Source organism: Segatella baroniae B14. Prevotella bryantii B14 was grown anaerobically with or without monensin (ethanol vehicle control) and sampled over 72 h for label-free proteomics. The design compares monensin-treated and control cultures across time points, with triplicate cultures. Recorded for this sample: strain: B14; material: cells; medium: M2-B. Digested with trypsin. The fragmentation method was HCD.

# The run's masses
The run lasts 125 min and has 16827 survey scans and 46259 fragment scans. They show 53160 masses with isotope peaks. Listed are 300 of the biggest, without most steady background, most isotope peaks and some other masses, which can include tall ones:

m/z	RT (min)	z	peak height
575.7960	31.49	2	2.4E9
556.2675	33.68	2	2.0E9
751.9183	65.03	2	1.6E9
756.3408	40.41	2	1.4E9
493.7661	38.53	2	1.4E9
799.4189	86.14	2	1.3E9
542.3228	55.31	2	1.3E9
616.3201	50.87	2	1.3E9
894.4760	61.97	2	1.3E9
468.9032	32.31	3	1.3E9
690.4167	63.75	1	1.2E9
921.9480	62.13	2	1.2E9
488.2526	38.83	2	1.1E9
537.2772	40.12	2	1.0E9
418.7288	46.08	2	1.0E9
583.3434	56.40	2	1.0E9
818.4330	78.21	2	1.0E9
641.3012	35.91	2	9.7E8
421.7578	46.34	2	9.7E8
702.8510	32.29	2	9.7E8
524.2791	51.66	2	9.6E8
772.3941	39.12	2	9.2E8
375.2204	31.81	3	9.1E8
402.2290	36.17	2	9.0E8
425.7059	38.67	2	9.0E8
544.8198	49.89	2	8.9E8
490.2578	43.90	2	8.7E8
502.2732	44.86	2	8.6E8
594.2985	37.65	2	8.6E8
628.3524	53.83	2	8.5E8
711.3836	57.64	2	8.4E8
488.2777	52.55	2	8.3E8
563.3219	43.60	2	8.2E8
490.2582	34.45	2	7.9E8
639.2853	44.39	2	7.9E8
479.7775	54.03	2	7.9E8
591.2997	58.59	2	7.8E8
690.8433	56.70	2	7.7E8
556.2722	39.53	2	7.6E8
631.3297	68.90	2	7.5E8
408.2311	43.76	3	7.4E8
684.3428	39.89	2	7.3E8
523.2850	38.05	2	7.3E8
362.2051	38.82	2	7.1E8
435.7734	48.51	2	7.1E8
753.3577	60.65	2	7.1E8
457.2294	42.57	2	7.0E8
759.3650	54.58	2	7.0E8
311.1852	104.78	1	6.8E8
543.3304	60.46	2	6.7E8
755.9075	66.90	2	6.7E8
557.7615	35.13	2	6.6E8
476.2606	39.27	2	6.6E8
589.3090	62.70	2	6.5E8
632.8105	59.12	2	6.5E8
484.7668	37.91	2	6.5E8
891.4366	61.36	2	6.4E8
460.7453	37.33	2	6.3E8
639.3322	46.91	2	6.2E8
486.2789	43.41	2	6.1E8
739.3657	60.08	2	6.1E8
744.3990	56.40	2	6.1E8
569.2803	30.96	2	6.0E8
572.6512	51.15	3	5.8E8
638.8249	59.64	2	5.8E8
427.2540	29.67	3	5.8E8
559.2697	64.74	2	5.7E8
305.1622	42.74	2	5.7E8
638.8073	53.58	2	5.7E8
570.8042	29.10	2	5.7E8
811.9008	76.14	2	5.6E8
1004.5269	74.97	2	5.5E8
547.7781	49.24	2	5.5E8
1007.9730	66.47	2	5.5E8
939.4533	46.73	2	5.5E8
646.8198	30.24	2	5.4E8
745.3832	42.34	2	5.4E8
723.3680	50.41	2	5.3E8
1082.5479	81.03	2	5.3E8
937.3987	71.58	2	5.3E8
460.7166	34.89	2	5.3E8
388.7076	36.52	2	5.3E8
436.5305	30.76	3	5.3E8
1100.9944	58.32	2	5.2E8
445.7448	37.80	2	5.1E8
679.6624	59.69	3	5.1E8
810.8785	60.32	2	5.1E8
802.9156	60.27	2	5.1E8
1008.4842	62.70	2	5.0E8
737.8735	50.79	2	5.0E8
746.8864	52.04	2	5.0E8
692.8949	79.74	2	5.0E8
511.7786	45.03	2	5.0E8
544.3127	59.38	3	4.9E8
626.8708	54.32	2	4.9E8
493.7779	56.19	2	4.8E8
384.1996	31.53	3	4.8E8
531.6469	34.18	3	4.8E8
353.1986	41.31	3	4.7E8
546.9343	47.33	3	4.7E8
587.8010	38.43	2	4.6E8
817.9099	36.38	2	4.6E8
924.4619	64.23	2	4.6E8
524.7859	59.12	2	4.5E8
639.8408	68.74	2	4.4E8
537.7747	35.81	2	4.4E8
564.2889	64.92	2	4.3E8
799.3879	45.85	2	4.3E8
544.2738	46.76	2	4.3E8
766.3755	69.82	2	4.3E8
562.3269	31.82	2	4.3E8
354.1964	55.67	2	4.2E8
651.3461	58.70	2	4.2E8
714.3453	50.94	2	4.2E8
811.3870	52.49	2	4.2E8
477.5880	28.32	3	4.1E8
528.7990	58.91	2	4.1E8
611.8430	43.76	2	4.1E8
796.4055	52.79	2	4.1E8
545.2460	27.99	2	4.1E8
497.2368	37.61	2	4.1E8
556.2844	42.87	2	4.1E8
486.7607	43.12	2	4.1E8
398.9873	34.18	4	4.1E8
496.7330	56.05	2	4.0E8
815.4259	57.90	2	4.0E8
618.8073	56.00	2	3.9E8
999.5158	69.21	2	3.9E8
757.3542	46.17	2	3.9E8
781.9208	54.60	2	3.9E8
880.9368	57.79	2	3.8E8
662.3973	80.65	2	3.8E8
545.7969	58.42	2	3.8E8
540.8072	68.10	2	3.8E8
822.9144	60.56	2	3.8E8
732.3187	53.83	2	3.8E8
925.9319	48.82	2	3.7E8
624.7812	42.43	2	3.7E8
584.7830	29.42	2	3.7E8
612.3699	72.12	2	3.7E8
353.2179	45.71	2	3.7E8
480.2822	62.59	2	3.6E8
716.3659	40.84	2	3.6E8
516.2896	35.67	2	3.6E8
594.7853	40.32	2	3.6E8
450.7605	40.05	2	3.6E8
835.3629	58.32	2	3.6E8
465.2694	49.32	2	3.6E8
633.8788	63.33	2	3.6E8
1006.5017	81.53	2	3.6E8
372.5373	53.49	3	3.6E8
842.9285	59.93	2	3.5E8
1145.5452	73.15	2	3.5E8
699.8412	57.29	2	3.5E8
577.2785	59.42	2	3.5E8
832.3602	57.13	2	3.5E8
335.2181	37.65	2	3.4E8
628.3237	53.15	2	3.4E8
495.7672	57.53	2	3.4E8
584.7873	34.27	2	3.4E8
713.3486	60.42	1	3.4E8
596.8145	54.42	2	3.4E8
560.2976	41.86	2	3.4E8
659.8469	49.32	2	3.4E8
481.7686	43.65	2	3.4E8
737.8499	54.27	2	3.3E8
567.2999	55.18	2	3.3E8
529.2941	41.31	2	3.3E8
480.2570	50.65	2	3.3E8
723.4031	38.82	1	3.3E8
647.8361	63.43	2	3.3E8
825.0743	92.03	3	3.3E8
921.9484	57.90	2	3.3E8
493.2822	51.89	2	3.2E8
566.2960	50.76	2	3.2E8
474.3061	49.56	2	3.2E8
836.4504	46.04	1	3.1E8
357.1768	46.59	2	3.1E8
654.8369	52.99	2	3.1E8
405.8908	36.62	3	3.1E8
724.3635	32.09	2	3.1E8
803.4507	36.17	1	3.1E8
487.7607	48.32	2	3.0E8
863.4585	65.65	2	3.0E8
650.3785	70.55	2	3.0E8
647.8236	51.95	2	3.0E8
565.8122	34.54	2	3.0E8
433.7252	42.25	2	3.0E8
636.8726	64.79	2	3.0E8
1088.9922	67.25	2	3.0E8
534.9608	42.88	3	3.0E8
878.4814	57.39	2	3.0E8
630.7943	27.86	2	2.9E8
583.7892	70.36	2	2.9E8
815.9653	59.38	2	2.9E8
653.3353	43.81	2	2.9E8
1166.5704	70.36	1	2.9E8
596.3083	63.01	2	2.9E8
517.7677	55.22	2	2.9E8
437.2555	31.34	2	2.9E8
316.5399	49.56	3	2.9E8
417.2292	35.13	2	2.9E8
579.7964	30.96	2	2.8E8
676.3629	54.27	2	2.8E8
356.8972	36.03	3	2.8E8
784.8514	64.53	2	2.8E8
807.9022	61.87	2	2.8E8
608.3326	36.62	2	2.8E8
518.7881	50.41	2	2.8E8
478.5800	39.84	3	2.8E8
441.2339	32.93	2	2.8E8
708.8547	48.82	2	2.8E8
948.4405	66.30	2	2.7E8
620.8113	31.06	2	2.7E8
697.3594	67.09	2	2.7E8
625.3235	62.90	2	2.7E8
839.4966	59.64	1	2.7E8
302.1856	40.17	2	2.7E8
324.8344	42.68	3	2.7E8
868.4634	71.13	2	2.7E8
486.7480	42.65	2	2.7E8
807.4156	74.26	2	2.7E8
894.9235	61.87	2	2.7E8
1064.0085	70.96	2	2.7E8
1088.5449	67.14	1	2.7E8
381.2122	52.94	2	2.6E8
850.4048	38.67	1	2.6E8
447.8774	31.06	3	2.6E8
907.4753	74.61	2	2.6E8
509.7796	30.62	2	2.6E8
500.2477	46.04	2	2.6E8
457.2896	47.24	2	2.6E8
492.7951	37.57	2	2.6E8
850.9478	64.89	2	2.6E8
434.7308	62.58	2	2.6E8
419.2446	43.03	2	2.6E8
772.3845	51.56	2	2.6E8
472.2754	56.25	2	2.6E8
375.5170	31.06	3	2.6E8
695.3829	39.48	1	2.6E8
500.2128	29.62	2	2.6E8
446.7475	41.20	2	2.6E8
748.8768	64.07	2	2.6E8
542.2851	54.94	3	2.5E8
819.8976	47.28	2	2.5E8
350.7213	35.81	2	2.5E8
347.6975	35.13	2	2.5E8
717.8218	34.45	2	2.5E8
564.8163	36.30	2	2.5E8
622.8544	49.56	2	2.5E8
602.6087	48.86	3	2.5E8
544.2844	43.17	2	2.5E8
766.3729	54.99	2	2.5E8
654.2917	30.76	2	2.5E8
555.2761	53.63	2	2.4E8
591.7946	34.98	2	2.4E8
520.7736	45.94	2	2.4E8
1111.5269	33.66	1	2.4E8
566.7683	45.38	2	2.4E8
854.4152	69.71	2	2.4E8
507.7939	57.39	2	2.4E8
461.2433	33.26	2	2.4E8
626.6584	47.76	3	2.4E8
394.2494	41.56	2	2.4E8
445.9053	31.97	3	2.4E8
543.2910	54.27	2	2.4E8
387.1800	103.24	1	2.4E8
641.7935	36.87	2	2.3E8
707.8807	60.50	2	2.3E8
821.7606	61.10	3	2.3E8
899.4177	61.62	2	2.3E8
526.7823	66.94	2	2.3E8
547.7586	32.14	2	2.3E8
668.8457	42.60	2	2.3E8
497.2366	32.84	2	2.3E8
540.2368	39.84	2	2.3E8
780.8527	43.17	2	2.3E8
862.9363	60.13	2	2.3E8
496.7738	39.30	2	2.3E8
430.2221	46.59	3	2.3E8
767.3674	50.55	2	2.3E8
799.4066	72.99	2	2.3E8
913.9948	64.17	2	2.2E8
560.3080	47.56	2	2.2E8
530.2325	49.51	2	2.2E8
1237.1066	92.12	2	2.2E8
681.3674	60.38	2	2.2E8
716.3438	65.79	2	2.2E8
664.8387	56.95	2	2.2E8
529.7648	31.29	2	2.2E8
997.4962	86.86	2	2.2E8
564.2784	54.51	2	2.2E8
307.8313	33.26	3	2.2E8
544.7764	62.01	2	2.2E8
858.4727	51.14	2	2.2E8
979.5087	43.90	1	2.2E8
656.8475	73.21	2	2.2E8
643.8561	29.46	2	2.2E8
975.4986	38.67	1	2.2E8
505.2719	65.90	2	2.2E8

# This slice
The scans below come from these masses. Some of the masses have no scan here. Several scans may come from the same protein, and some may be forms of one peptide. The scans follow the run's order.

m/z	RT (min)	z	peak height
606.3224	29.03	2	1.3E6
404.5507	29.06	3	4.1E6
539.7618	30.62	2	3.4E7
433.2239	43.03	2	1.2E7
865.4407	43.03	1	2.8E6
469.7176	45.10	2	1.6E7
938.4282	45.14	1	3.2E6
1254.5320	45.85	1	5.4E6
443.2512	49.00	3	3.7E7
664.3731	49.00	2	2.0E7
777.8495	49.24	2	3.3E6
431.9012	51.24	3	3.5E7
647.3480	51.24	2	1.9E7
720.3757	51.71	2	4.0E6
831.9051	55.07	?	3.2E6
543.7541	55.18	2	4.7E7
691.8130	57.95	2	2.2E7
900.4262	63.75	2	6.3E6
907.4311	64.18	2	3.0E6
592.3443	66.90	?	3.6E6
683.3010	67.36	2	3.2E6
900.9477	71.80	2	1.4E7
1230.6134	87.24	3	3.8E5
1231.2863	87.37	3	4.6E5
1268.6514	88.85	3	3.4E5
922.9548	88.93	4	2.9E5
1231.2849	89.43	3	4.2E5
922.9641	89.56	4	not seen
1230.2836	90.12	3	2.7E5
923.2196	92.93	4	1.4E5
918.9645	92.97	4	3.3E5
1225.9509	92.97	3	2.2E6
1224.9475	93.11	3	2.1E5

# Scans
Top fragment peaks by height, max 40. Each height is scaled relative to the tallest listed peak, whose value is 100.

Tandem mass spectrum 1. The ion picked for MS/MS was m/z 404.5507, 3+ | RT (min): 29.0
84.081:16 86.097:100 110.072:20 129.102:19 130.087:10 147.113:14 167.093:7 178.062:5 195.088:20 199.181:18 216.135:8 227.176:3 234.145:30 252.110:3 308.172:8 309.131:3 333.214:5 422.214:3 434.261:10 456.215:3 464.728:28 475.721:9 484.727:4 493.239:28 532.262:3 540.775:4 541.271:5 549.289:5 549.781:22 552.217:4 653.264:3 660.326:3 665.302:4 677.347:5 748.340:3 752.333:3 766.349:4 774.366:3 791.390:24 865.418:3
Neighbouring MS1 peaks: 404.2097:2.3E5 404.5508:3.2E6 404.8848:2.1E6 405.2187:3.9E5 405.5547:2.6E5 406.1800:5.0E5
Top candidate: ILGHNQDTVSK
Match confidence: firm, 99%
Protein: Glutamate-1-semialdehyde 2,1-aminomutase (hemL, D8DTV2, Segatella baroniae)
Peaks accounted for:
84.08,immonium K-NH3
86.10,immonium L/I
110.07,immonium H
129.10,y1-H2O
130.09,y1-NH3
147.11,y1
167.09,int(GH-CO)
195.09,int(GH)
199.18,a2
216.14,y2-H2O
227.18,b2
234.15,y2
252.11,int(HN)
308.17,int(LGH)
309.13,int(GHN)
333.21,y3
422.21,int(LGHN)
434.26,y4
456.22,y8-NH3^2
464.73,y8^2
484.73,y9-NH3^2
493.24,y9^2
532.26,y5-NH3
540.78,y10-H2O^2
541.27,y10-NH3^2
549.29,y5
549.78,y10^2
660.33,y6-NH3
677.35,y6
774.37,y7-NH3
791.39,y7

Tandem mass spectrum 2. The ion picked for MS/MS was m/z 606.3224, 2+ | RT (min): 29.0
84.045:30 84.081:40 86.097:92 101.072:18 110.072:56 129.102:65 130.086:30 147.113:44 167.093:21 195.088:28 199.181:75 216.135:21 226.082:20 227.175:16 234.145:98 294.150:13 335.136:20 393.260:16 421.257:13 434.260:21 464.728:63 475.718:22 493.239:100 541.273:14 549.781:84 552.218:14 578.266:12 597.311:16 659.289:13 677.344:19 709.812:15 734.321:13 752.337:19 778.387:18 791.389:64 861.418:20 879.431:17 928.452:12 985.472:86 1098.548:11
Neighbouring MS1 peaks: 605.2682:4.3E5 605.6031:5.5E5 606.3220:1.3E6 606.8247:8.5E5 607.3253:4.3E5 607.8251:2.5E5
The same neutral mass as scan 1, in a different charge state and at about the same time. Recurring here: that scan's y1, y2, y4, y6, y7, y8^2, y9^2 and y10^2.
Top candidate: ILGHNQDTVSK
Match confidence: firm, 99%
Protein: Glutamate-1-semialdehyde 2,1-aminomutase (hemL, D8DTV2, Segatella baroniae)
Peaks accounted for:
84.05,immonium Q-NH3
84.08,immonium K-NH3
86.10,immonium L/I
101.07,immonium Q
110.07,immonium H
129.10,y1-H2O
130.09,y1-NH3
147.11,y1
167.09,int(GH-CO)
195.09,int(GH)
199.18,a2
216.14,y2-H2O
227.18,b2
234.15,y2
393.26,a4
421.26,b4
434.26,y4
464.73,y8^2
493.24,y9^2
541.27,y10-NH3^2
549.78,y10^2
597.31,parent-H2O^2
677.34,y6
778.39,b7
791.39,y7
861.42,b8-H2O
879.43,b8
928.45,y8
985.47,y9
1098.55,y10

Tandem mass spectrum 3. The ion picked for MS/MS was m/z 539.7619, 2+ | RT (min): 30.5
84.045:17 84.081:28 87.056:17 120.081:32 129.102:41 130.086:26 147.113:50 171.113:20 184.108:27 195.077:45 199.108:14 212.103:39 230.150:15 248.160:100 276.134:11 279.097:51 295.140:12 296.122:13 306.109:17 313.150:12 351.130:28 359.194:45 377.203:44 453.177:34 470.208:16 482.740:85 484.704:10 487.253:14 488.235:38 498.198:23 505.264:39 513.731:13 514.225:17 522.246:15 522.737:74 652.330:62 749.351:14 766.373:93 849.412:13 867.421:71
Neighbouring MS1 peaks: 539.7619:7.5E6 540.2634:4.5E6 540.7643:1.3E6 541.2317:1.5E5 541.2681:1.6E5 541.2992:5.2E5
Top candidate: NPTNFQETK
Match confidence: firm, 99%
Protein: Glutamate-1-semialdehyde 2,1-aminomutase (hemL, D8DTV2, Segatella baroniae)
Peaks accounted for:
84.05,immonium E-H2O
84.08,immonium K-NH3
87.06,a1
120.08,immonium F
129.10,y1-H2O
130.09,y1-NH3
147.11,y1
171.11,int(PT-CO)
184.11,a2
195.08,b2-NH3
199.11,int(PT)
212.10,b2
230.15,y2-H2O
248.16,y2
276.13,int(FQ)
295.14,b3-H2O
296.12,b3-NH3
313.15,b3
359.19,y3-H2O
377.20,y3
482.74,y8^2
487.25,y4-H2O
488.24,y4-NH3
505.26,y4
652.33,y5
749.35,y6-NH3
766.37,y6
849.41,y7-H2O
867.42,y7

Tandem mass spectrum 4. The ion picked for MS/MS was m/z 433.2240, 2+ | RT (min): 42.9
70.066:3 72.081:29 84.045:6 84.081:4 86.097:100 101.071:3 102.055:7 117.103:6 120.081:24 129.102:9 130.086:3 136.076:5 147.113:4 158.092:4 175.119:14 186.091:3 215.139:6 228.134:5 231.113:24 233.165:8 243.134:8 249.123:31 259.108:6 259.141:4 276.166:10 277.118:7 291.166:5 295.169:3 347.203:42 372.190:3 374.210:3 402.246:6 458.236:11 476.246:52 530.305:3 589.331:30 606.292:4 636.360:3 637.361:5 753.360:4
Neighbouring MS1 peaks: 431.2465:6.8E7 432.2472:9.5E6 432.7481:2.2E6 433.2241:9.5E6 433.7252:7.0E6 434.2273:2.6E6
Top candidate: EFLEATR
Match confidence: firm, 99%
Protein: Glutamate-1-semialdehyde 2,1-aminomutase (hemL, D8DTV2, Segatella baroniae)
Peaks accounted for:
84.05,immonium E-H2O
86.10,immonium L/I
102.06,a1
120.08,immonium F
158.09,y1-NH3
175.12,y1
215.14,int(LE-CO)
243.13,int(LE)
249.12,a2
259.11,b2-H2O
259.14,y2-NH3
276.17,y2
277.12,b2
295.17,y5^2
347.20,y3
372.19,b3-H2O
458.24,y4-H2O
476.25,y4
589.33,y5

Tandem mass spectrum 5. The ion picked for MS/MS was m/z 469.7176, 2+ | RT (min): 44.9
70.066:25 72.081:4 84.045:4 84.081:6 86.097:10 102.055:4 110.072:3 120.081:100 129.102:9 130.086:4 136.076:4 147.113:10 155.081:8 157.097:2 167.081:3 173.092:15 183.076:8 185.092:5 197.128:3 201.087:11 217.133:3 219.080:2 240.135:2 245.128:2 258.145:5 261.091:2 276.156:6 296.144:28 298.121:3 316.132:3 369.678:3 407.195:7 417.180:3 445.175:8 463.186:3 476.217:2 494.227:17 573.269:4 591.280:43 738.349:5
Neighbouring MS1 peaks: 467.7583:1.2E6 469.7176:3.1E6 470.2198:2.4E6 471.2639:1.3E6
Top candidate: EAFPSMEK
Match confidence: firm, 99%
Protein: Glutamate-1-semialdehyde 2,1-aminomutase (hemL, D8DTV2, Segatella baroniae)
Peaks accounted for:
70.07,immonium P
84.05,immonium E-H2O
84.08,immonium K-NH3
102.06,a1
120.08,immonium F
129.10,y1-H2O
130.09,y1-NH3
147.11,y1
157.10,int(PS-CO)
167.08,int(PS-H2O)
173.09,a2
183.08,b2-H2O
185.09,int(PS)
201.09,b2
217.13,int(FP-CO)
219.08,int(SM)
245.13,int(FP)
258.15,y2-H2O
261.09,int(ME)
276.16,y2
296.14,y5^2
298.12,int(PSM-H2O)
316.13,int(PSM)
369.68,y6^2
407.20,y3
445.18,int(PSME)
476.22,y4-H2O
494.23,y4
573.27,y5-H2O
591.28,y5
738.35,y6

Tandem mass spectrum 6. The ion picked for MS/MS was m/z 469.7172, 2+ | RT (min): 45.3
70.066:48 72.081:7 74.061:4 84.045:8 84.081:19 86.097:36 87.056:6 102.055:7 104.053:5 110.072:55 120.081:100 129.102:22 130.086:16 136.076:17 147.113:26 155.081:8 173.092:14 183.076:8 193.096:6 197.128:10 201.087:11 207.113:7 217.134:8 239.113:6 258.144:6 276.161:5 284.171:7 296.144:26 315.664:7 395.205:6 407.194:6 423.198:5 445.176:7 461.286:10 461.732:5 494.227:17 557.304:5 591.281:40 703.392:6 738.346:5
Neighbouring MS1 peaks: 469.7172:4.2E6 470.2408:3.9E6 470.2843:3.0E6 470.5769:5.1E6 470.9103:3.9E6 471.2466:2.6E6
The same precursor as scan 5 and at about the same time. Shared peaks include scan 5's b2, y1, y3, y4, y5, y5^2 and y6.
Top candidate: EAFPSMEK
Match confidence: firm, 99%
Protein: Glutamate-1-semialdehyde 2,1-aminomutase (hemL, D8DTV2, Segatella baroniae)
Peaks accounted for:
70.07,immonium P
84.05,immonium E-H2O
84.08,immonium K-NH3
102.06,a1
104.05,immonium M
120.08,immonium F
129.10,y1-H2O
130.09,y1-NH3
147.11,y1
173.09,a2
183.08,b2-H2O
201.09,b2
258.14,y2-H2O
296.14,y5^2
407.19,y3
445.18,int(PSME)
494.23,y4
591.28,y5
738.35,y6

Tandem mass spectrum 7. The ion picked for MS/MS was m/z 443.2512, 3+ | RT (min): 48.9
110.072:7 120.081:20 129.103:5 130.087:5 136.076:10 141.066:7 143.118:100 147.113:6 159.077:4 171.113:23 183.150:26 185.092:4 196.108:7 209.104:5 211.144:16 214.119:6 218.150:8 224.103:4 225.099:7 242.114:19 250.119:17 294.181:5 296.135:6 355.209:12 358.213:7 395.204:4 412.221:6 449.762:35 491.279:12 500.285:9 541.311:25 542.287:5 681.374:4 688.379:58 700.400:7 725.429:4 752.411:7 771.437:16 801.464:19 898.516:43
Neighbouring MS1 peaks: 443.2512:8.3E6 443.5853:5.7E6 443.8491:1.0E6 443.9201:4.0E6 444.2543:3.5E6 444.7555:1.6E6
Top candidate: AVGTTPLFVSHAK
Match confidence: firm, 99%
Protein: Glutamate-1-semialdehyde 2,1-aminomutase (hemL, D8DTV2, Segatella baroniae)
Peaks accounted for:
110.07,immonium H
120.08,immonium F
129.10,y1-H2O
130.09,y1-NH3
141.07,int(GT-H2O)
143.12,a2
147.11,y1
159.08,int(GT)
171.11,b2
183.15,int(PL-CO)
209.10,int(HA)
211.14,int(PL)
218.15,y2
225.10,int(SH)
296.14,int(SHA)
355.21,y3
358.21,int(PLF)
395.20,int(VSHA)
412.22,b5-H2O
449.76,y8^2
491.28,y9-H2O^2
500.29,y9^2
541.31,y5
681.37,int(PLFVSH)
688.38,y6
801.46,y7
898.52,y8

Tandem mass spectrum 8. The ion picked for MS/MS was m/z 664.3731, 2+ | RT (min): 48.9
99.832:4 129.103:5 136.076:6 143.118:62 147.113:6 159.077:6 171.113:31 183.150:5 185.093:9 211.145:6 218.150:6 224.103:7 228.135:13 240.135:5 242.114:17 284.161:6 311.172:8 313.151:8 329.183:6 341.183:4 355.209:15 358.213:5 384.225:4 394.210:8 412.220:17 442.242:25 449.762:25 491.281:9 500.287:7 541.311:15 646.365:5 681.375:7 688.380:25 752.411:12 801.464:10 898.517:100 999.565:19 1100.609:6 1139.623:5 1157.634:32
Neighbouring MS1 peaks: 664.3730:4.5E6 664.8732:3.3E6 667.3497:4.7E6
The same neutral mass as scan 7, in a different charge state and at about the same time. Shared peaks include that scan's y2, y3, y5, y6, y7, y8, y8^2 and y9^2.
Top candidate: AVGTTPLFVSHAK
Match confidence: firm, 99%
Protein: Glutamate-1-semialdehyde 2,1-aminomutase (hemL, D8DTV2, Segatella baroniae)
Peaks accounted for:
129.10,y1-H2O
143.12,a2
147.11,y1
159.08,int(GT)
171.11,b2
183.15,int(PL-CO)
211.15,int(PL)
218.15,y2
228.14,b3
311.17,b4-H2O
329.18,b4
355.21,y3
358.21,int(PLF)
412.22,b5-H2O
442.24,y4
449.76,y8^2
491.28,y9-H2O^2
500.29,y9^2
541.31,y5
681.38,int(PLFVSH)
688.38,y6
801.46,y7
898.52,y8
999.57,y9
1100.61,y10
1139.62,y11-H2O
1157.63,y11

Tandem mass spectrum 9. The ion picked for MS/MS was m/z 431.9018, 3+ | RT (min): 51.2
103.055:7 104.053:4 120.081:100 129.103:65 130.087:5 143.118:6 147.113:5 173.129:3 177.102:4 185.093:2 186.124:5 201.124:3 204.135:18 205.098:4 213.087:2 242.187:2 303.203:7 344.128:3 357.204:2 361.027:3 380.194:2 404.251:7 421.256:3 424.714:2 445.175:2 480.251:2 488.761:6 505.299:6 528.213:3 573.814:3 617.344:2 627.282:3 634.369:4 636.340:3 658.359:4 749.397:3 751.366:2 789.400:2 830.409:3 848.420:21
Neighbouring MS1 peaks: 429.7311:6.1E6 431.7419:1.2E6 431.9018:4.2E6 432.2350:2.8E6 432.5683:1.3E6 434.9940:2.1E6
Top candidate: FGIKPDMTTVGK
Match confidence: firm, 99%
Protein: Glutamate-1-semialdehyde 2,1-aminomutase (hemL, D8DTV2, Segatella baroniae)
Peaks accounted for:
104.05,immonium M
120.08,immonium F
129.10,y1-H2O
130.09,y1-NH3
147.11,y1
173.13,int(TV-CO)
177.10,a2
185.09,int(PD-CO)
186.12,y2-H2O
201.12,int(TV)
204.14,y2
205.10,b2
213.09,int(PD)
242.19,int(IK)
303.20,y3
344.13,int(PDM)
404.25,y4
424.71,y8^2
445.18,int(PDMT)
480.25,y9-NH3^2
488.76,y9^2
505.30,y5
573.81,y11^2
636.34,y6
658.36,b6
751.37,y7
789.40,b7
830.41,y8-H2O
848.42,y8

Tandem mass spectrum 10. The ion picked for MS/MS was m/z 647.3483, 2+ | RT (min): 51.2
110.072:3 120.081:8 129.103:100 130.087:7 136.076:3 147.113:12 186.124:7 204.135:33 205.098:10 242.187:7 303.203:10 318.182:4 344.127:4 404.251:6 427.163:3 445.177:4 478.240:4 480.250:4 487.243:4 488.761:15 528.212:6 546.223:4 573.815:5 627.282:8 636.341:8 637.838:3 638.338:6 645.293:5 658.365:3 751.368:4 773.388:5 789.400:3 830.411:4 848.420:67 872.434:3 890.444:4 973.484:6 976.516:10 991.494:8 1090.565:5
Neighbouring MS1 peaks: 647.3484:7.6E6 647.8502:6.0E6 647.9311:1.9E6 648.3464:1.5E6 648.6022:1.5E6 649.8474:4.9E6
The same neutral mass as scan 9, at another charge and at about the same time. Shared peaks include that scan's y2, y3, y4, y6, y7, y8, y9^2 and y11^2.
Top candidate: FGIKPDMTTVGK
Match confidence: firm, 99%
Protein: Glutamate-1-semialdehyde 2,1-aminomutase (hemL, D8DTV2, Segatella baroniae)
Peaks accounted for:
120.08,immonium F
129.10,y1-H2O
130.09,y1-NH3
147.11,y1
186.12,y2-H2O
204.14,y2
205.10,b2
242.19,int(IK)
303.20,y3
318.18,b3
344.13,int(PDM)
404.25,y4
445.18,int(PDMT)
480.25,y9-NH3^2
487.24,b9-H2O^2
488.76,y9^2
546.22,int(PDMTT)
573.82,y11^2
636.34,y6
638.34,parent-H2O^2
645.29,int(PDMTTV)
751.37,y7
789.40,b7
830.41,y8-H2O
848.42,y8
872.43,b8-H2O
890.44,b8
973.48,b9-H2O
976.52,y9
991.49,b9
1090.57,b10

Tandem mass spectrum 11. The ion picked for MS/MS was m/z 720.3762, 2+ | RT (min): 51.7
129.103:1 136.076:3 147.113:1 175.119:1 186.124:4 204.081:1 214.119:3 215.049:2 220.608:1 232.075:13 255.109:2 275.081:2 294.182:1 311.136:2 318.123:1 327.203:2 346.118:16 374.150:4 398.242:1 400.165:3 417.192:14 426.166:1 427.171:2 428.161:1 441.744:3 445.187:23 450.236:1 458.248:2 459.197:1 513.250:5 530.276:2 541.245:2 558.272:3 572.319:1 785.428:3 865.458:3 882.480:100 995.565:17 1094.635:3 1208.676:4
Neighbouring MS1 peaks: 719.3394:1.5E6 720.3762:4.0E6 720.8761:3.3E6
Top candidate: AC(cam)NVIPGGVNSPVR
Match confidence: firm, 99%
Protein: Glutamate-1-semialdehyde 2,1-aminomutase (hemL, D8DTV2, Segatella baroniae)
Peaks accounted for:
175.12,y1
186.12,int(NV-CO)
204.08,a2
214.12,int(NV)
232.08,b2
275.08,int(C(cam)N)
318.12,a3
327.20,int(NVI)
346.12,b3
374.15,int(C(cam)NV)
417.19,a4
428.16,b4-NH3
441.74,y9^2
445.19,b4
530.28,a5
541.25,b5-NH3
558.27,b5
572.32,y5
785.43,y8
865.46,y9-NH3
882.48,y9
995.57,y10
1094.64,y11
1208.68,y12

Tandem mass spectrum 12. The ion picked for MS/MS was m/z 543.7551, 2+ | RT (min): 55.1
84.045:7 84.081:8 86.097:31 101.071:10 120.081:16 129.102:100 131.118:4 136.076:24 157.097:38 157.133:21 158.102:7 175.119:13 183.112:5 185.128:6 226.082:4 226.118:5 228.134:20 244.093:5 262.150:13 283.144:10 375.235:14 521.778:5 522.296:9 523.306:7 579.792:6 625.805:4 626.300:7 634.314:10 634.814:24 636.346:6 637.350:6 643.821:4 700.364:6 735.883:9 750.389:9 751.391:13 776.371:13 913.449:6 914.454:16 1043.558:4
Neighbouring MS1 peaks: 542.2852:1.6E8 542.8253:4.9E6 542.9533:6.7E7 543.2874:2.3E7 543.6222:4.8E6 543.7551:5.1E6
Top candidate: YFNNMLER
Match confidence: good, 90%
Protein: Glutamate-1-semialdehyde 2,1-aminomutase (hemL, D8DTV2, Segatella baroniae)
Peaks accounted for:
84.05,immonium E-H2O
86.10,immonium L/I
120.08,immonium F
136.08,immonium Y
175.12,y1
283.14,a2
776.37,y6
Probably mixed in: GVALQDKYNNFISR (3+, m/z 542.29): b2 157.10, b3 228.13, y2 262.15, y3 375.24, y5 636.35, y6 750.39, y7 913.45

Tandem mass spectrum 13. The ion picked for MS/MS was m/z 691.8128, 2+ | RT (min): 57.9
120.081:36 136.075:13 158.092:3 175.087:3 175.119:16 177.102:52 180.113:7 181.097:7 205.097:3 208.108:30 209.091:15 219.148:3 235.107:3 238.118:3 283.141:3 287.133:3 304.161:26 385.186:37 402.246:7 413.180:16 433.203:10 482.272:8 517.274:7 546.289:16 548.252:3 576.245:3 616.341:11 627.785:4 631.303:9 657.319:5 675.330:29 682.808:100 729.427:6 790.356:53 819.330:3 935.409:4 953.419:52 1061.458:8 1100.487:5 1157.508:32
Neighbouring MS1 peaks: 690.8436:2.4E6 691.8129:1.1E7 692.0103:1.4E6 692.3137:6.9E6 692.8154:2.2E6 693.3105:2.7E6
Top candidate: QPGFYDELEER
Match confidence: firm, 99%
Protein: Glutamate-1-semialdehyde 2,1-aminomutase (hemL, D8DTV2, Segatella baroniae)
Peaks accounted for:
120.08,immonium F
136.08,immonium Y
158.09,y1-NH3
175.12,y1
177.10,int(GF-CO)
205.10,int(GF)
208.11,b2-H2O
209.09,b2-NH3
283.14,b3
287.13,y2-NH3
304.16,y2
413.18,b4-NH3
433.20,y3
546.29,y4
576.25,b5-NH3
627.79,y10^2
657.32,y5-H2O
675.33,y5
682.81,parent-H2O^2
790.36,y6
819.33,b7-H2O
935.41,y7-H2O
953.42,y7
1061.46,b9-H2O
1100.49,y8
1157.51,y9

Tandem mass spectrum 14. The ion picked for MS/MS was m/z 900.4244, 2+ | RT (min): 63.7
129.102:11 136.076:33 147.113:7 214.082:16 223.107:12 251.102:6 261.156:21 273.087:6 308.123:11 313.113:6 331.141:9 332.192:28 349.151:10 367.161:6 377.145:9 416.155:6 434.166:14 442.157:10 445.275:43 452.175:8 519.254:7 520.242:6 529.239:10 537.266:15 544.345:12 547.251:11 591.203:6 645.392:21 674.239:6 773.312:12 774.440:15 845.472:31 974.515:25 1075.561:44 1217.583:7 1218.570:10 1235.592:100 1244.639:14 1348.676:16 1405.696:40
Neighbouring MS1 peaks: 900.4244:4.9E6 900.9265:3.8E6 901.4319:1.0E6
Top candidate: GSSYGIC(cam)TEAETVLANK
Match confidence: firm, 99%
Protein: Glutamate-1-semialdehyde 2,1-aminomutase (hemL, D8DTV2, Segatella baroniae)
Peaks accounted for:
129.10,y1-H2O
136.08,immonium Y
147.11,y1
214.08,b3-H2O
223.11,int(SY-CO)
251.10,int(SY)
261.16,y2
308.12,int(SYG)
331.14,int(GIC(cam))
332.19,y3
377.15,b4-H2O
434.17,b5-H2O
445.28,y4
452.18,b5
544.35,y5
547.25,b6-H2O
645.39,y6
774.44,y7
845.47,y8
974.52,y9
1075.56,y10
1217.58,y11-H2O
1218.57,y11-NH3
1235.59,y11
1348.68,y12
1405.70,y13

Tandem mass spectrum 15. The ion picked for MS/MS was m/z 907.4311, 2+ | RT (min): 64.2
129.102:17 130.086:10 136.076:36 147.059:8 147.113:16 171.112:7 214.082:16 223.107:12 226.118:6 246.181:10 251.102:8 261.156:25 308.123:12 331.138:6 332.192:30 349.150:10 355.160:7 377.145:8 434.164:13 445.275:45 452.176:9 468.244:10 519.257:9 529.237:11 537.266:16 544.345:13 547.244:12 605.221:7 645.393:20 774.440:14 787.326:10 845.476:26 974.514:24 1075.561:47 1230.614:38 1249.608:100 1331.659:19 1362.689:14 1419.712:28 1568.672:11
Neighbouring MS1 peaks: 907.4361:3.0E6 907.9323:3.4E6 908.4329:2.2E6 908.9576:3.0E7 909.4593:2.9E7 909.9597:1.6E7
Compared with scan 14, the neutral mass is about 14.01 Da heavier. Recurring here: scan 14's y3, y4, y5, y6, y7, y8, y9 and y10. Shifted by that mass: that scan's y11 to 1249.61, y12 to 1362.69, y13 to 1419.71.
Top candidate: GSSYGIC(pam)TEAETVLANK
Match confidence: good, 90%
Protein: Glutamate-1-semialdehyde 2,1-aminomutase (hemL, D8DTV2, Segatella baroniae)
Peaks accounted for:
129.10,y1-H2O
130.09,y1-NH3
136.08,immonium Y
147.11,y1
171.11,int(GI)
214.08,b3-H2O
223.11,int(SY-CO)
251.10,int(SY)
261.16,y2
308.12,int(SYG)
332.19,y3
377.15,b4-H2O
434.16,b5-H2O
445.28,y4
452.18,b5
544.35,y5
645.39,y6
774.44,y7
845.48,y8
974.51,y9
1075.56,y10
1249.61,y11
1362.69,y12
1419.71,y13

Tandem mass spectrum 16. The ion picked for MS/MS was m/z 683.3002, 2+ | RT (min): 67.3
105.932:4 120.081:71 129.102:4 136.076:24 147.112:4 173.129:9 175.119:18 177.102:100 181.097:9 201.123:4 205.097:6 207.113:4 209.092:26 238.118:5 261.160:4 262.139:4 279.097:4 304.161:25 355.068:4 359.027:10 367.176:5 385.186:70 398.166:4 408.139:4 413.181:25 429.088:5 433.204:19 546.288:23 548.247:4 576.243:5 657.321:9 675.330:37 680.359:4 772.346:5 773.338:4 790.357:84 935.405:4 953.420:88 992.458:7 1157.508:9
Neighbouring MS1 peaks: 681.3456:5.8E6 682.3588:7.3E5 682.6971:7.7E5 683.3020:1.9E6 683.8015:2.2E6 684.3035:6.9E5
Compared with scan 13, this peptide measures about 17.03 Da lighter. Recurring here: that scan's y1, y2, y3, y4, y5, y6, y7 and y9.
Top candidate: (pyro)-QPGFYDELEER
Match confidence: firm, 99%
Protein: Glutamate-1-semialdehyde 2,1-aminomutase (hemL, D8DTV2, Segatella baroniae)
Peaks accounted for:
120.08,immonium F
136.08,immonium Y
175.12,y1
177.10,int(GF-CO)
181.10,a2
205.10,int(GF)
209.09,b2
238.12,a3
279.10,int(YD)
304.16,y2
385.19,a4
408.14,int(YDE)
413.18,b4
433.20,y3
546.29,y4
548.25,a5
576.24,b5
657.32,y5-H2O
675.33,y5
772.35,y6-H2O
790.36,y6
935.41,y7-H2O
953.42,y7
1157.51,y9

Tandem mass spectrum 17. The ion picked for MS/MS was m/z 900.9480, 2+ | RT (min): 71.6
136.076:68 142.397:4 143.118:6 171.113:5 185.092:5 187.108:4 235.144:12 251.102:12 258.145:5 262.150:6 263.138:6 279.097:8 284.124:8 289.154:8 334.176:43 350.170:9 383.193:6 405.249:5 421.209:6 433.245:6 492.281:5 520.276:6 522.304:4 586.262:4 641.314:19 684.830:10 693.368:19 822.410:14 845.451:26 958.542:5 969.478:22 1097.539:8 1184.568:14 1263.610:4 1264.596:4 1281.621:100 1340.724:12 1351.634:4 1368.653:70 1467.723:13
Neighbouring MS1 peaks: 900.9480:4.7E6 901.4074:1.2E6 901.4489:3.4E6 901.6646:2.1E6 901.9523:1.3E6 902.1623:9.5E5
Top candidate: GIYVSPSQFEGNFISR
Match confidence: firm, 99%
Protein: Glutamate-1-semialdehyde 2,1-aminomutase (hemL, D8DTV2, Segatella baroniae)
Peaks accounted for:
136.08,immonium Y
143.12,a2
171.11,b2
185.09,int(SP)
187.11,int(VS)
235.14,int(YV-CO)
262.15,y2
263.14,int(YV)
334.18,b3
350.17,int(YVS)
405.25,a4
433.25,b4
492.28,a5
520.28,b5
522.30,y4
641.31,y11^2
684.83,y12^2
693.37,y6
822.41,y7
969.48,y8
1097.54,y9
1184.57,y10
1263.61,y11-H2O
1264.60,y11-NH3
1281.62,y11
1351.63,y12-NH3
1368.65,y12
1467.72,y13

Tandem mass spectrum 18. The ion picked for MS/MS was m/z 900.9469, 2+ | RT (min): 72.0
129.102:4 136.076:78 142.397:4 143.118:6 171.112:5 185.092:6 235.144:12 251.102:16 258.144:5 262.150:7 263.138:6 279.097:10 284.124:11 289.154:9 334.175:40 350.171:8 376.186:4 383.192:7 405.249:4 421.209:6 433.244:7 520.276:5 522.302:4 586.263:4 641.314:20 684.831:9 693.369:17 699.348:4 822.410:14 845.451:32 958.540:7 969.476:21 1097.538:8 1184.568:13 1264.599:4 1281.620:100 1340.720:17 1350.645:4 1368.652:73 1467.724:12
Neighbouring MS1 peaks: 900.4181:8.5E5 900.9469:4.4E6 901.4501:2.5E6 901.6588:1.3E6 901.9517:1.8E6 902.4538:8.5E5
The same precursor as scan 17 and at about the same time. Shared peaks include that scan's y8, y9, y10, y11, y11^2, y12, y12^2 and y13.
Top candidate: GIYVSPSQFEGNFISR
Match confidence: firm, 99%
Protein: Glutamate-1-semialdehyde 2,1-aminomutase (hemL, D8DTV2, Segatella baroniae)
Peaks accounted for:
136.08,immonium Y
143.12,a2
171.11,b2
185.09,int(SP)
235.14,int(YV-CO)
262.15,y2
263.14,int(YV)
334.18,b3
350.17,int(YVS)
405.25,a4
433.24,b4
520.28,b5
522.30,y4
641.31,y11^2
684.83,y12^2
693.37,y6
822.41,y7
969.48,y8
1097.54,y9
1184.57,y10
1264.60,y11-NH3
1281.62,y11
1350.65,y12-H2O
1368.65,y12
1467.72,y13

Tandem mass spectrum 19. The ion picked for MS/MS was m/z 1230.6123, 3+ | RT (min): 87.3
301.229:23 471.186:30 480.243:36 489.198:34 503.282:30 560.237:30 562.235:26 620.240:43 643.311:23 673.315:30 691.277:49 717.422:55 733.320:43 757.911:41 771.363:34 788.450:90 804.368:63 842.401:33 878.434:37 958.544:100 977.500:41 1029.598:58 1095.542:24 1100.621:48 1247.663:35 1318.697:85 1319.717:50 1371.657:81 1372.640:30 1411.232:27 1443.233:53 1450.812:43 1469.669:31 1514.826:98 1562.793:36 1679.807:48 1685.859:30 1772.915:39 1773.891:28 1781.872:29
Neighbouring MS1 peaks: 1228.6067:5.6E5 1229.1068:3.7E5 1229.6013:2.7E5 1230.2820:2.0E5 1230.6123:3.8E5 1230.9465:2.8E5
Top candidate: EIMDMLAPEGPVYQAGTLSGNPVAM(ox)AAGIATLDQLK at M+1
Match confidence: good, 90%
Protein: Glutamate-1-semialdehyde 2,1-aminomutase (hemL, D8DTV2, Segatella baroniae)
Peaks accounted for:
471.19,b4-H2O
480.24,int(PEGPV)
489.20,b4
503.28,y4
620.24,b5
717.42,y6
733.32,b6
757.91,y15^2
788.45,y7
804.37,b7
878.43,y18-NH3^2
958.54,y9
1029.60,y10
1100.62,y11
1247.66,y12
1318.70,y13
1411.23,y29-CH4SO^2
1443.23,y29^2
1450.81,y15-CH4SO
1514.83,y15
1685.86,y17
1772.92,y18

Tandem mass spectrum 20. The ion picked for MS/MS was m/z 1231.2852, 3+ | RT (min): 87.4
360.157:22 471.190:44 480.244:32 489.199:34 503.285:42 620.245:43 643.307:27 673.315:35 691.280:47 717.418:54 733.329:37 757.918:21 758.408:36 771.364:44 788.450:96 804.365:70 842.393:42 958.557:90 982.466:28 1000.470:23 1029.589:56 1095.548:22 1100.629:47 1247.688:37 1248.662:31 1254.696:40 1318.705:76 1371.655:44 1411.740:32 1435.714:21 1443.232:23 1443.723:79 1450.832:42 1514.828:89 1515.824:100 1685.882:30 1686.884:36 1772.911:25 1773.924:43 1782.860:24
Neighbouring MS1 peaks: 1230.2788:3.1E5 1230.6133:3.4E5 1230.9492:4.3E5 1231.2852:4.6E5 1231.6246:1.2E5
Top candidate: EIMDMLAPEGPVYQAGTLSGNPVAM(ox)AAGIATLDQLK at M+3
Match confidence: fair, 80%
Competing matches: EIMDMLAPEGPVYQAGTLSGN(deam)PVAM(ox)AAGIATLDQLK at M+2 (speculative, 10%)
The 1 Da shift has two readings: isotope or deamidation.
Protein: Glutamate-1-semialdehyde 2,1-aminomutase (hemL, D8DTV2, Segatella baroniae)
Peaks accounted for (top candidate):
360.16,int(IMD)
471.19,b4-H2O
480.24,int(PEGPV)
489.20,b4
503.29,y4
620.25,b5
643.31,int(PEGPVY)
717.42,y6
733.33,b6
757.92,y15^2
788.45,y7
804.37,b7
958.56,y9
1029.59,y10
1100.63,y11
1247.69,y12
1318.71,y13
1443.23,y29^2
1443.72,y29^2 M+1
1450.83,y15-CH4SO
1514.83,y15
1515.82,y15 M+1
1685.88,y17
1686.88,y17 M+1
1772.91,y18
1773.92,y18 M+1

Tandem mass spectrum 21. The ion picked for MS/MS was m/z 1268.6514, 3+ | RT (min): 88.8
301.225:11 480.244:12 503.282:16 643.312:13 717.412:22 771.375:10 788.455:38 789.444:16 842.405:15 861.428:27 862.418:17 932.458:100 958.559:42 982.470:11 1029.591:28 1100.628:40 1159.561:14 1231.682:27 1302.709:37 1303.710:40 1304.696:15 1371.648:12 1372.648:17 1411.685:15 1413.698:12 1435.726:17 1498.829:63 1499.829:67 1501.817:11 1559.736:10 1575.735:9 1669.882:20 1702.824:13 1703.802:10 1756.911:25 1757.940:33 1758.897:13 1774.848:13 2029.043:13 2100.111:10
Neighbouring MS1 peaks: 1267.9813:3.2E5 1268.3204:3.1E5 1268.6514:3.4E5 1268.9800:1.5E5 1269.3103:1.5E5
Top candidate: KEIMDMLAPEGPVYQAGTLSGNPVAMAAGIATLDQLK at M+3
Match confidence: fair, 75%
Competing matches: KEIMDMLAPEGPVYQ(deam)AGTLSGNPVAMAAGIATLDQLK at M+2 (speculative, 15%)
The 1 Da shift has two readings: isotope or deamidation.
Protein: Glutamate-1-semialdehyde 2,1-aminomutase (hemL, D8DTV2, Segatella baroniae)
Peaks accounted for (top candidate):
480.24,int(PEGPV)
503.28,y4
643.31,int(PEGPVY)
717.41,y6
788.46,y7
861.43,b7
932.46,b8
958.56,y9
1029.59,y10
1100.63,y11
1231.68,y12
1302.71,y13
1303.71,y13 M+1
1411.69,b13
1413.70,b28-NH3^2
1498.83,y15
1499.83,y15 M+1
1669.88,y17
1702.82,b15
1756.91,y18

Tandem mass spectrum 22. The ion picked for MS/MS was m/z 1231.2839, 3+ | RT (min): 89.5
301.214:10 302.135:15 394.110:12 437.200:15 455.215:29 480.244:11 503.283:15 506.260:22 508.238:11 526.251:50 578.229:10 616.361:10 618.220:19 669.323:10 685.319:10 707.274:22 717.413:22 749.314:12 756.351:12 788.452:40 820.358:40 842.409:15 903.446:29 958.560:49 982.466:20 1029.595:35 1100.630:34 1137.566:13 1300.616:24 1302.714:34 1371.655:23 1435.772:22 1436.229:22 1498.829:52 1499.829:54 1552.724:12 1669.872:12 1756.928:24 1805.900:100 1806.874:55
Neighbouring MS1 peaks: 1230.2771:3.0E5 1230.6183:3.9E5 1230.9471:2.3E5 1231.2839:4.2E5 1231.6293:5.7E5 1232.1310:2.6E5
Top candidate: EIMDM(ox)LAPEGPVYQAGTLSGNPVAMAAGIATLDQLK at M+3
Match confidence: tentative, 55%
Competing matches: EIM(ox)DMLAPEGPVYQAGTLSGNPVAMAAGIATLDQLK at M+3 (speculative, 30%)
The peaks do not settle the modification site.
Protein: Glutamate-1-semialdehyde 2,1-aminomutase (hemL, D8DTV2, Segatella baroniae)
Peaks accounted for (top candidate):
394.11,int(MDM(ox))
480.24,int(PEGPV)
503.28,y4
616.36,y5
618.22,b5-H2O
685.32,b6-CH4SO
717.41,y6
749.31,b6
788.45,y7
820.36,b7
958.56,y9
1029.60,y10
1100.63,y11
1302.71,y13
1498.83,y15
1499.83,y15 M+1
1756.93,y18

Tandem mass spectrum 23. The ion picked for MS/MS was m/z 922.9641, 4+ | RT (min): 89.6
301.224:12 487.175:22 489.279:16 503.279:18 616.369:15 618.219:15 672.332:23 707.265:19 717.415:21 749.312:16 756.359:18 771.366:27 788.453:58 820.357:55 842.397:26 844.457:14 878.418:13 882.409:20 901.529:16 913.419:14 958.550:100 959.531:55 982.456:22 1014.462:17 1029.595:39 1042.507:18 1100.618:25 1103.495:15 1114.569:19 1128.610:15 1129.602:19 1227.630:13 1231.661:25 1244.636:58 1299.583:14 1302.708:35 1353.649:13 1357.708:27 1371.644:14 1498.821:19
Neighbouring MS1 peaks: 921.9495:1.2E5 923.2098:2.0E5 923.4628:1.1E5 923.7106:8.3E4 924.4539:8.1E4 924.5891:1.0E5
Top candidate: EIM(ox)DMLAPEGPVYQAGTLSGNPVAMAAGIATLDQLK
Match confidence: tentative, 55%
Competing matches: EIMDM(ox)LAPEGPVYQAGTLSGNPVAMAAGIATLDQLK (speculative, 35%)
The peaks do not settle the modification site.
Protein: Glutamate-1-semialdehyde 2,1-aminomutase (hemL, D8DTV2, Segatella baroniae)
Peaks accounted for (top candidate):
487.18,b4-H2O
503.28,y4
616.37,y5
618.22,b5-H2O
717.42,y6
749.31,b6
756.36,b7-CH4SO
788.45,y7
820.36,b7
901.53,y8
958.55,y9
982.46,b9-CH4SO
1029.60,y10
1100.62,y11
1103.50,b10
1231.66,y12
1299.58,b12
1302.71,y13
1498.82,y15

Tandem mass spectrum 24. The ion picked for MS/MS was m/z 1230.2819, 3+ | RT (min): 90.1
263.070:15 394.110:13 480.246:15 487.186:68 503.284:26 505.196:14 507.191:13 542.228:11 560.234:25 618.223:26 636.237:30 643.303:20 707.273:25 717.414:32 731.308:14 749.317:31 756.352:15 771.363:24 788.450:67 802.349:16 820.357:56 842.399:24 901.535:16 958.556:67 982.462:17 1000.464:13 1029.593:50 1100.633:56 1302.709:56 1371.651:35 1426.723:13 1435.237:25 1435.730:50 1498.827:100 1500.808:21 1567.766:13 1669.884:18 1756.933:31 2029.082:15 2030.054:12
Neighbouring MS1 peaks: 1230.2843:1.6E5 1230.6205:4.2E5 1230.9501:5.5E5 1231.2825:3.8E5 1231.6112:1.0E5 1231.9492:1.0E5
Top candidate: EIM(ox)DMLAPEGPVYQAGTLSGNPVAMAAGIATLDQLK
Match confidence: good, 90%
Protein: Glutamate-1-semialdehyde 2,1-aminomutase (hemL, D8DTV2, Segatella baroniae)
Peaks accounted for:
263.07,int(M(ox)D)
394.11,int(M(ox)DM)
480.25,int(PEGPV)
487.19,b4-H2O
503.28,y4
505.20,b4
507.19,int(IM(ox)DM)
618.22,b5-H2O
636.24,b5
717.41,y6
731.31,b6-H2O
749.32,b6
788.45,y7
802.35,b7-H2O
820.36,b7
901.54,y8
958.56,y9
1029.59,y10
1100.63,y11
1302.71,y13
1426.72,y29-NH3^2
1435.24,y29^2
1435.73,y29^2 M+1
1498.83,y15
1669.88,y17
1756.93,y18

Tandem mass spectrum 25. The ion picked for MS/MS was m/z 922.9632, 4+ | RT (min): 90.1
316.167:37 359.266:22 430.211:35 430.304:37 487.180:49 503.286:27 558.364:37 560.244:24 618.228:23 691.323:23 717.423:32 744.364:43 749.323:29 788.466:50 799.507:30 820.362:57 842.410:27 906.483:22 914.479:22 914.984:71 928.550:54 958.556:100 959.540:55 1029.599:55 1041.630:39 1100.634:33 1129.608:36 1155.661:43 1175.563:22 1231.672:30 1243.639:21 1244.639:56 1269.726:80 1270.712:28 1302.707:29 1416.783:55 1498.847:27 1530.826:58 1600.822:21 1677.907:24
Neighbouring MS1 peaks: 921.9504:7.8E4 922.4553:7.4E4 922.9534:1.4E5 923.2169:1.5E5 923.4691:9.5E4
The same neutral mass as scan 24, in a different charge state and at about the same time. Recurring here: that scan's y4, y6, y7, y9, y10, y11, y13 and y15.
Top candidate: EIM(ox)DMLAPEGPVYQAGTLSGNPVAMAAGIATLDQLK
Match confidence: tentative, 60%
Competing matches: EIMDM(ox)LAPEGPVYQAGTLSGNPVAMAAGIATLDQLK (speculative, 30%)
The peaks do not settle the modification site.
Protein: Glutamate-1-semialdehyde 2,1-aminomutase (hemL, D8DTV2, Segatella baroniae)
Peaks accounted for (top candidate):
487.18,b4-H2O
503.29,y4
618.23,b5-H2O
717.42,y6
749.32,b6
788.47,y7
820.36,b7
958.56,y9
1029.60,y10
1100.63,y11
1231.67,y12
1302.71,y13
1498.85,y15

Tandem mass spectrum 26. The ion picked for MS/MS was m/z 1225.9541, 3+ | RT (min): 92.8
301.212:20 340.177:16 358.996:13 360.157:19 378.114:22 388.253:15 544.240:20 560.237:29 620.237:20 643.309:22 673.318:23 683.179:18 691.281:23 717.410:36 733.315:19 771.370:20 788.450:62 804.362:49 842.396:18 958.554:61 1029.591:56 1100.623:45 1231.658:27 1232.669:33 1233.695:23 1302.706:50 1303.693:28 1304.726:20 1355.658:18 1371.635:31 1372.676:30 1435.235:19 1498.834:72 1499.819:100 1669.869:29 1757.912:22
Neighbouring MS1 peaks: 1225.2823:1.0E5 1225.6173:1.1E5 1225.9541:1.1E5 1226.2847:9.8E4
Top candidate: EIMDMLAPEGPVYQAGTLSGNPVAMAAGIATLDQLK at M+3
Match confidence: good, 90%
Protein: Glutamate-1-semialdehyde 2,1-aminomutase (hemL, D8DTV2, Segatella baroniae)
Peaks accounted for:
360.16,int(IMD)
378.11,int(MDM)
388.25,y3
620.24,b5
643.31,int(PEGPVY)
717.41,y6
733.32,b6
788.45,y7
804.36,b7
958.55,y9
1029.59,y10
1100.62,y11
1231.66,y12
1232.67,y12 M+1
1302.71,y13
1435.24,y29^2
1498.83,y15
1669.87,y17

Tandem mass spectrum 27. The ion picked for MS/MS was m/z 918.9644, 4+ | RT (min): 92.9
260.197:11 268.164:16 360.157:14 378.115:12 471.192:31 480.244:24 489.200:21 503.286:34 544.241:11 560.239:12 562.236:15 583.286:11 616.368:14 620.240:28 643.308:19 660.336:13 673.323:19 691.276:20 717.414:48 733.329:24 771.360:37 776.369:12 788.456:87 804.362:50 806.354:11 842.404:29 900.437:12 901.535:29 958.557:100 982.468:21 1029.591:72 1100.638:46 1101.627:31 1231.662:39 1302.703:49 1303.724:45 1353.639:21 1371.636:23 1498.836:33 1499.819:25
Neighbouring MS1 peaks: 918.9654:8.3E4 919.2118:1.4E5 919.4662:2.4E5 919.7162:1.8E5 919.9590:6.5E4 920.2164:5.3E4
Compared with scan 24, this peptide measures about 16.00 Da lighter. Recurring here: that scan's y6, y7, y8, y9, y10, y11, y13 and y15. Moved by the same mass: that scan's b4 to 489.20, b5 to 620.24, b6 to 733.33, b7 to 804.36.
Top candidate: EIMDMLAPEGPVYQAGTLSGNPVAMAAGIATLDQLK
Match confidence: good, 90%
Protein: Glutamate-1-semialdehyde 2,1-aminomutase (hemL, D8DTV2, Segatella baroniae)
Peaks accounted for:
260.20,y2
268.16,int(PVA)
360.16,int(IMD)
378.12,int(MDM)
471.19,b4-H2O
480.24,int(PEGPV)
489.20,b4
503.29,y4
616.37,y5
620.24,b5
643.31,int(PEGPVY)
717.41,y6
733.33,b6
776.37,a7
788.46,y7
804.36,b7
901.54,y8
958.56,y9
1029.59,y10
1100.64,y11
1231.66,y12
1302.70,y13
1498.84,y15

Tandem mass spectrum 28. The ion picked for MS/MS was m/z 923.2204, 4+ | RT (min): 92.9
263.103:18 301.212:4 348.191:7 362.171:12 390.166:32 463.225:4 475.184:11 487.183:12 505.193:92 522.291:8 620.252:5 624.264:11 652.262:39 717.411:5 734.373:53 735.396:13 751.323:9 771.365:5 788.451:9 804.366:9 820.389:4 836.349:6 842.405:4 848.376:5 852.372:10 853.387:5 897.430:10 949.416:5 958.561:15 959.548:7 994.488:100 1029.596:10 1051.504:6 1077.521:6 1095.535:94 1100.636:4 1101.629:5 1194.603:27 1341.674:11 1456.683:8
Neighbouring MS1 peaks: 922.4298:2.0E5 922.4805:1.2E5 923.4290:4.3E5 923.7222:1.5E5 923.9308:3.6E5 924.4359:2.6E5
Top candidate: EIM(ox)DMLAPEGPVYQAGTLSGNPVAMAAGIATLDQLK at M+1
Match confidence: speculative, 30%
Competing matches: EIMDMLAPEGPVYQAGTLSGNPVAM(ox)AAGIATLDQLK at M+1 (speculative, 20%)
The peaks do not settle the modification site.
Protein: Glutamate-1-semialdehyde 2,1-aminomutase (hemL, D8DTV2, Segatella baroniae), if the peptide is right
Peaks accounted for (top candidate):
362.17,a3
390.17,b3
487.18,b4-H2O
505.19,b4
717.41,y6
788.45,y7
958.56,y9
1029.60,y10
1100.64,y11

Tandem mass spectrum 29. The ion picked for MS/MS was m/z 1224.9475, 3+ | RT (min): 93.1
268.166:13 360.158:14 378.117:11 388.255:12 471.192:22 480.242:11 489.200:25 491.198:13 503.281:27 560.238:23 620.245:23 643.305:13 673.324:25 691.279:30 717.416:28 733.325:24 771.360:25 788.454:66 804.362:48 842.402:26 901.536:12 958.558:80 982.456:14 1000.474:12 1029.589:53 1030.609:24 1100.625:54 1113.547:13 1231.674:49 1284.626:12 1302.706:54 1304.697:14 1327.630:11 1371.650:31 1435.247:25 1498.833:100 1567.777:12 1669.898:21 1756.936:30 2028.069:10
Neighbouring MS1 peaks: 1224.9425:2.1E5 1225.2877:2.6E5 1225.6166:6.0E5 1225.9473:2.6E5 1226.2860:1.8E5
The same neutral mass as scan 27, at another charge and at about the same time. Shared peaks include scan 27's y7, y8, y9, y10, y11, y12, y13 and y15.
Top candidate: EIMDMLAPEGPVYQAGTLSGNPVAMAAGIATLDQLK
Match confidence: firm, 99%
Protein: Glutamate-1-semialdehyde 2,1-aminomutase (hemL, D8DTV2, Segatella baroniae)
Peaks accounted for:
268.17,int(PVA)
360.16,int(IMD)
378.12,int(MDM)
388.26,y3
471.19,b4-H2O
480.24,int(PEGPV)
489.20,b4
491.20,int(IMDM)
503.28,y4
620.25,b5
643.31,int(PEGPVY)
717.42,y6
733.33,b6
788.45,y7
804.36,b7
901.54,y8
958.56,y9
1029.59,y10
1100.63,y11
1231.67,y12
1302.71,y13
1435.25,y29^2
1498.83,y15
1669.90,y17
1756.94,y18
2028.07,y21

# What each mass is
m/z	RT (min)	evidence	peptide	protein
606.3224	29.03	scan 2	ILGHNQDTVSK	hemL
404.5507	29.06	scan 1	ILGHNQDTVSK	hemL
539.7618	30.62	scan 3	NPTNFQETK	hemL
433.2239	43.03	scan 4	EFLEATR	hemL
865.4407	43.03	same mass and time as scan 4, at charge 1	EFLEATR	hemL
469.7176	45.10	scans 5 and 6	EAFPSMEK	hemL
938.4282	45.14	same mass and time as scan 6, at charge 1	EAFPSMEK	hemL
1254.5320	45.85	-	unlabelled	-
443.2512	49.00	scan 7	AVGTTPLFVSHAK	hemL
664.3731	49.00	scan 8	AVGTTPLFVSHAK	hemL
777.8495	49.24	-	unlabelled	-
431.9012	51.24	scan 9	FGIKPDMTTVGK	hemL
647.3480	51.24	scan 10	FGIKPDMTTVGK	hemL
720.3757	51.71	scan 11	AC(cam)NVIPGGVNSPVR	hemL
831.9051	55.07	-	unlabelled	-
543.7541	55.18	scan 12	YFNNMLER	hemL
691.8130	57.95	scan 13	QPGFYDELEER	hemL
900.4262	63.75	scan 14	GSSYGIC(cam)TEAETVLANK	hemL
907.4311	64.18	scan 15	GSSYGIC(pam)TEAETVLANK	hemL
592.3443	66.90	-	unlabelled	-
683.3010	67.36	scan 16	(pyro)-QPGFYDELEER	hemL
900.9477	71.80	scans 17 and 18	GIYVSPSQFEGNFISR	hemL
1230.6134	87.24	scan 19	EIMDMLAPEGPVYQAGTLSGNPVAM(ox)AAGIATLDQLK at M+1	hemL
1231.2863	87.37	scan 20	EIMDMLAPEGPVYQAGTLSGNPVAM(ox)AAGIATLDQLK at M+3 (uncertain)	hemL
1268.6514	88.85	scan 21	KEIMDMLAPEGPVYQAGTLSGNPVAMAAGIATLDQLK at M+3 (uncertain)	hemL
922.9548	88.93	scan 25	EIM(ox)DMLAPEGPVYQAGTLSGNPVAMAAGIATLDQLK (site uncertain)	hemL
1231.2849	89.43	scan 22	EIMDM(ox)LAPEGPVYQAGTLSGNPVAMAAGIATLDQLK at M+3 (site uncertain)	hemL
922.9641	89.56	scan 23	EIM(ox)DMLAPEGPVYQAGTLSGNPVAMAAGIATLDQLK (site uncertain)	hemL
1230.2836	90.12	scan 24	EIM(ox)DMLAPEGPVYQAGTLSGNPVAMAAGIATLDQLK	hemL
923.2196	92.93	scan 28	EIM(ox)DMLAPEGPVYQAGTLSGNPVAMAAGIATLDQLK at M+1 (only a guess)	hemL, if the peptide is right
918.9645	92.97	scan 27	EIMDMLAPEGPVYQAGTLSGNPVAMAAGIATLDQLK	hemL
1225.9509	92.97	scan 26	EIMDMLAPEGPVYQAGTLSGNPVAMAAGIATLDQLK at M+3	hemL
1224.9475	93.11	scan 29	EIMDMLAPEGPVYQAGTLSGNPVAMAAGIATLDQLK	hemL

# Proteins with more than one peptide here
- Scans 1, 2, 3, 4, 5, 6, 7, 8, 9, 10, 11, 12, 13, 14, 15, 16, 17, 18, 19, 20, 21, 22, 23, 24, 25, 26, 27 and 29: 13 peptides of Glutamate-1-semialdehyde 2,1-aminomutase (hemL, D8DTV2, Segatella baroniae). These scans cover residues 14-27, 31-43, 66-76, 85-101, 104-111, 221-227, 257-268, 283-330, 364-372 and 382-405 of its 424 residues. Scan 28 may belong here too.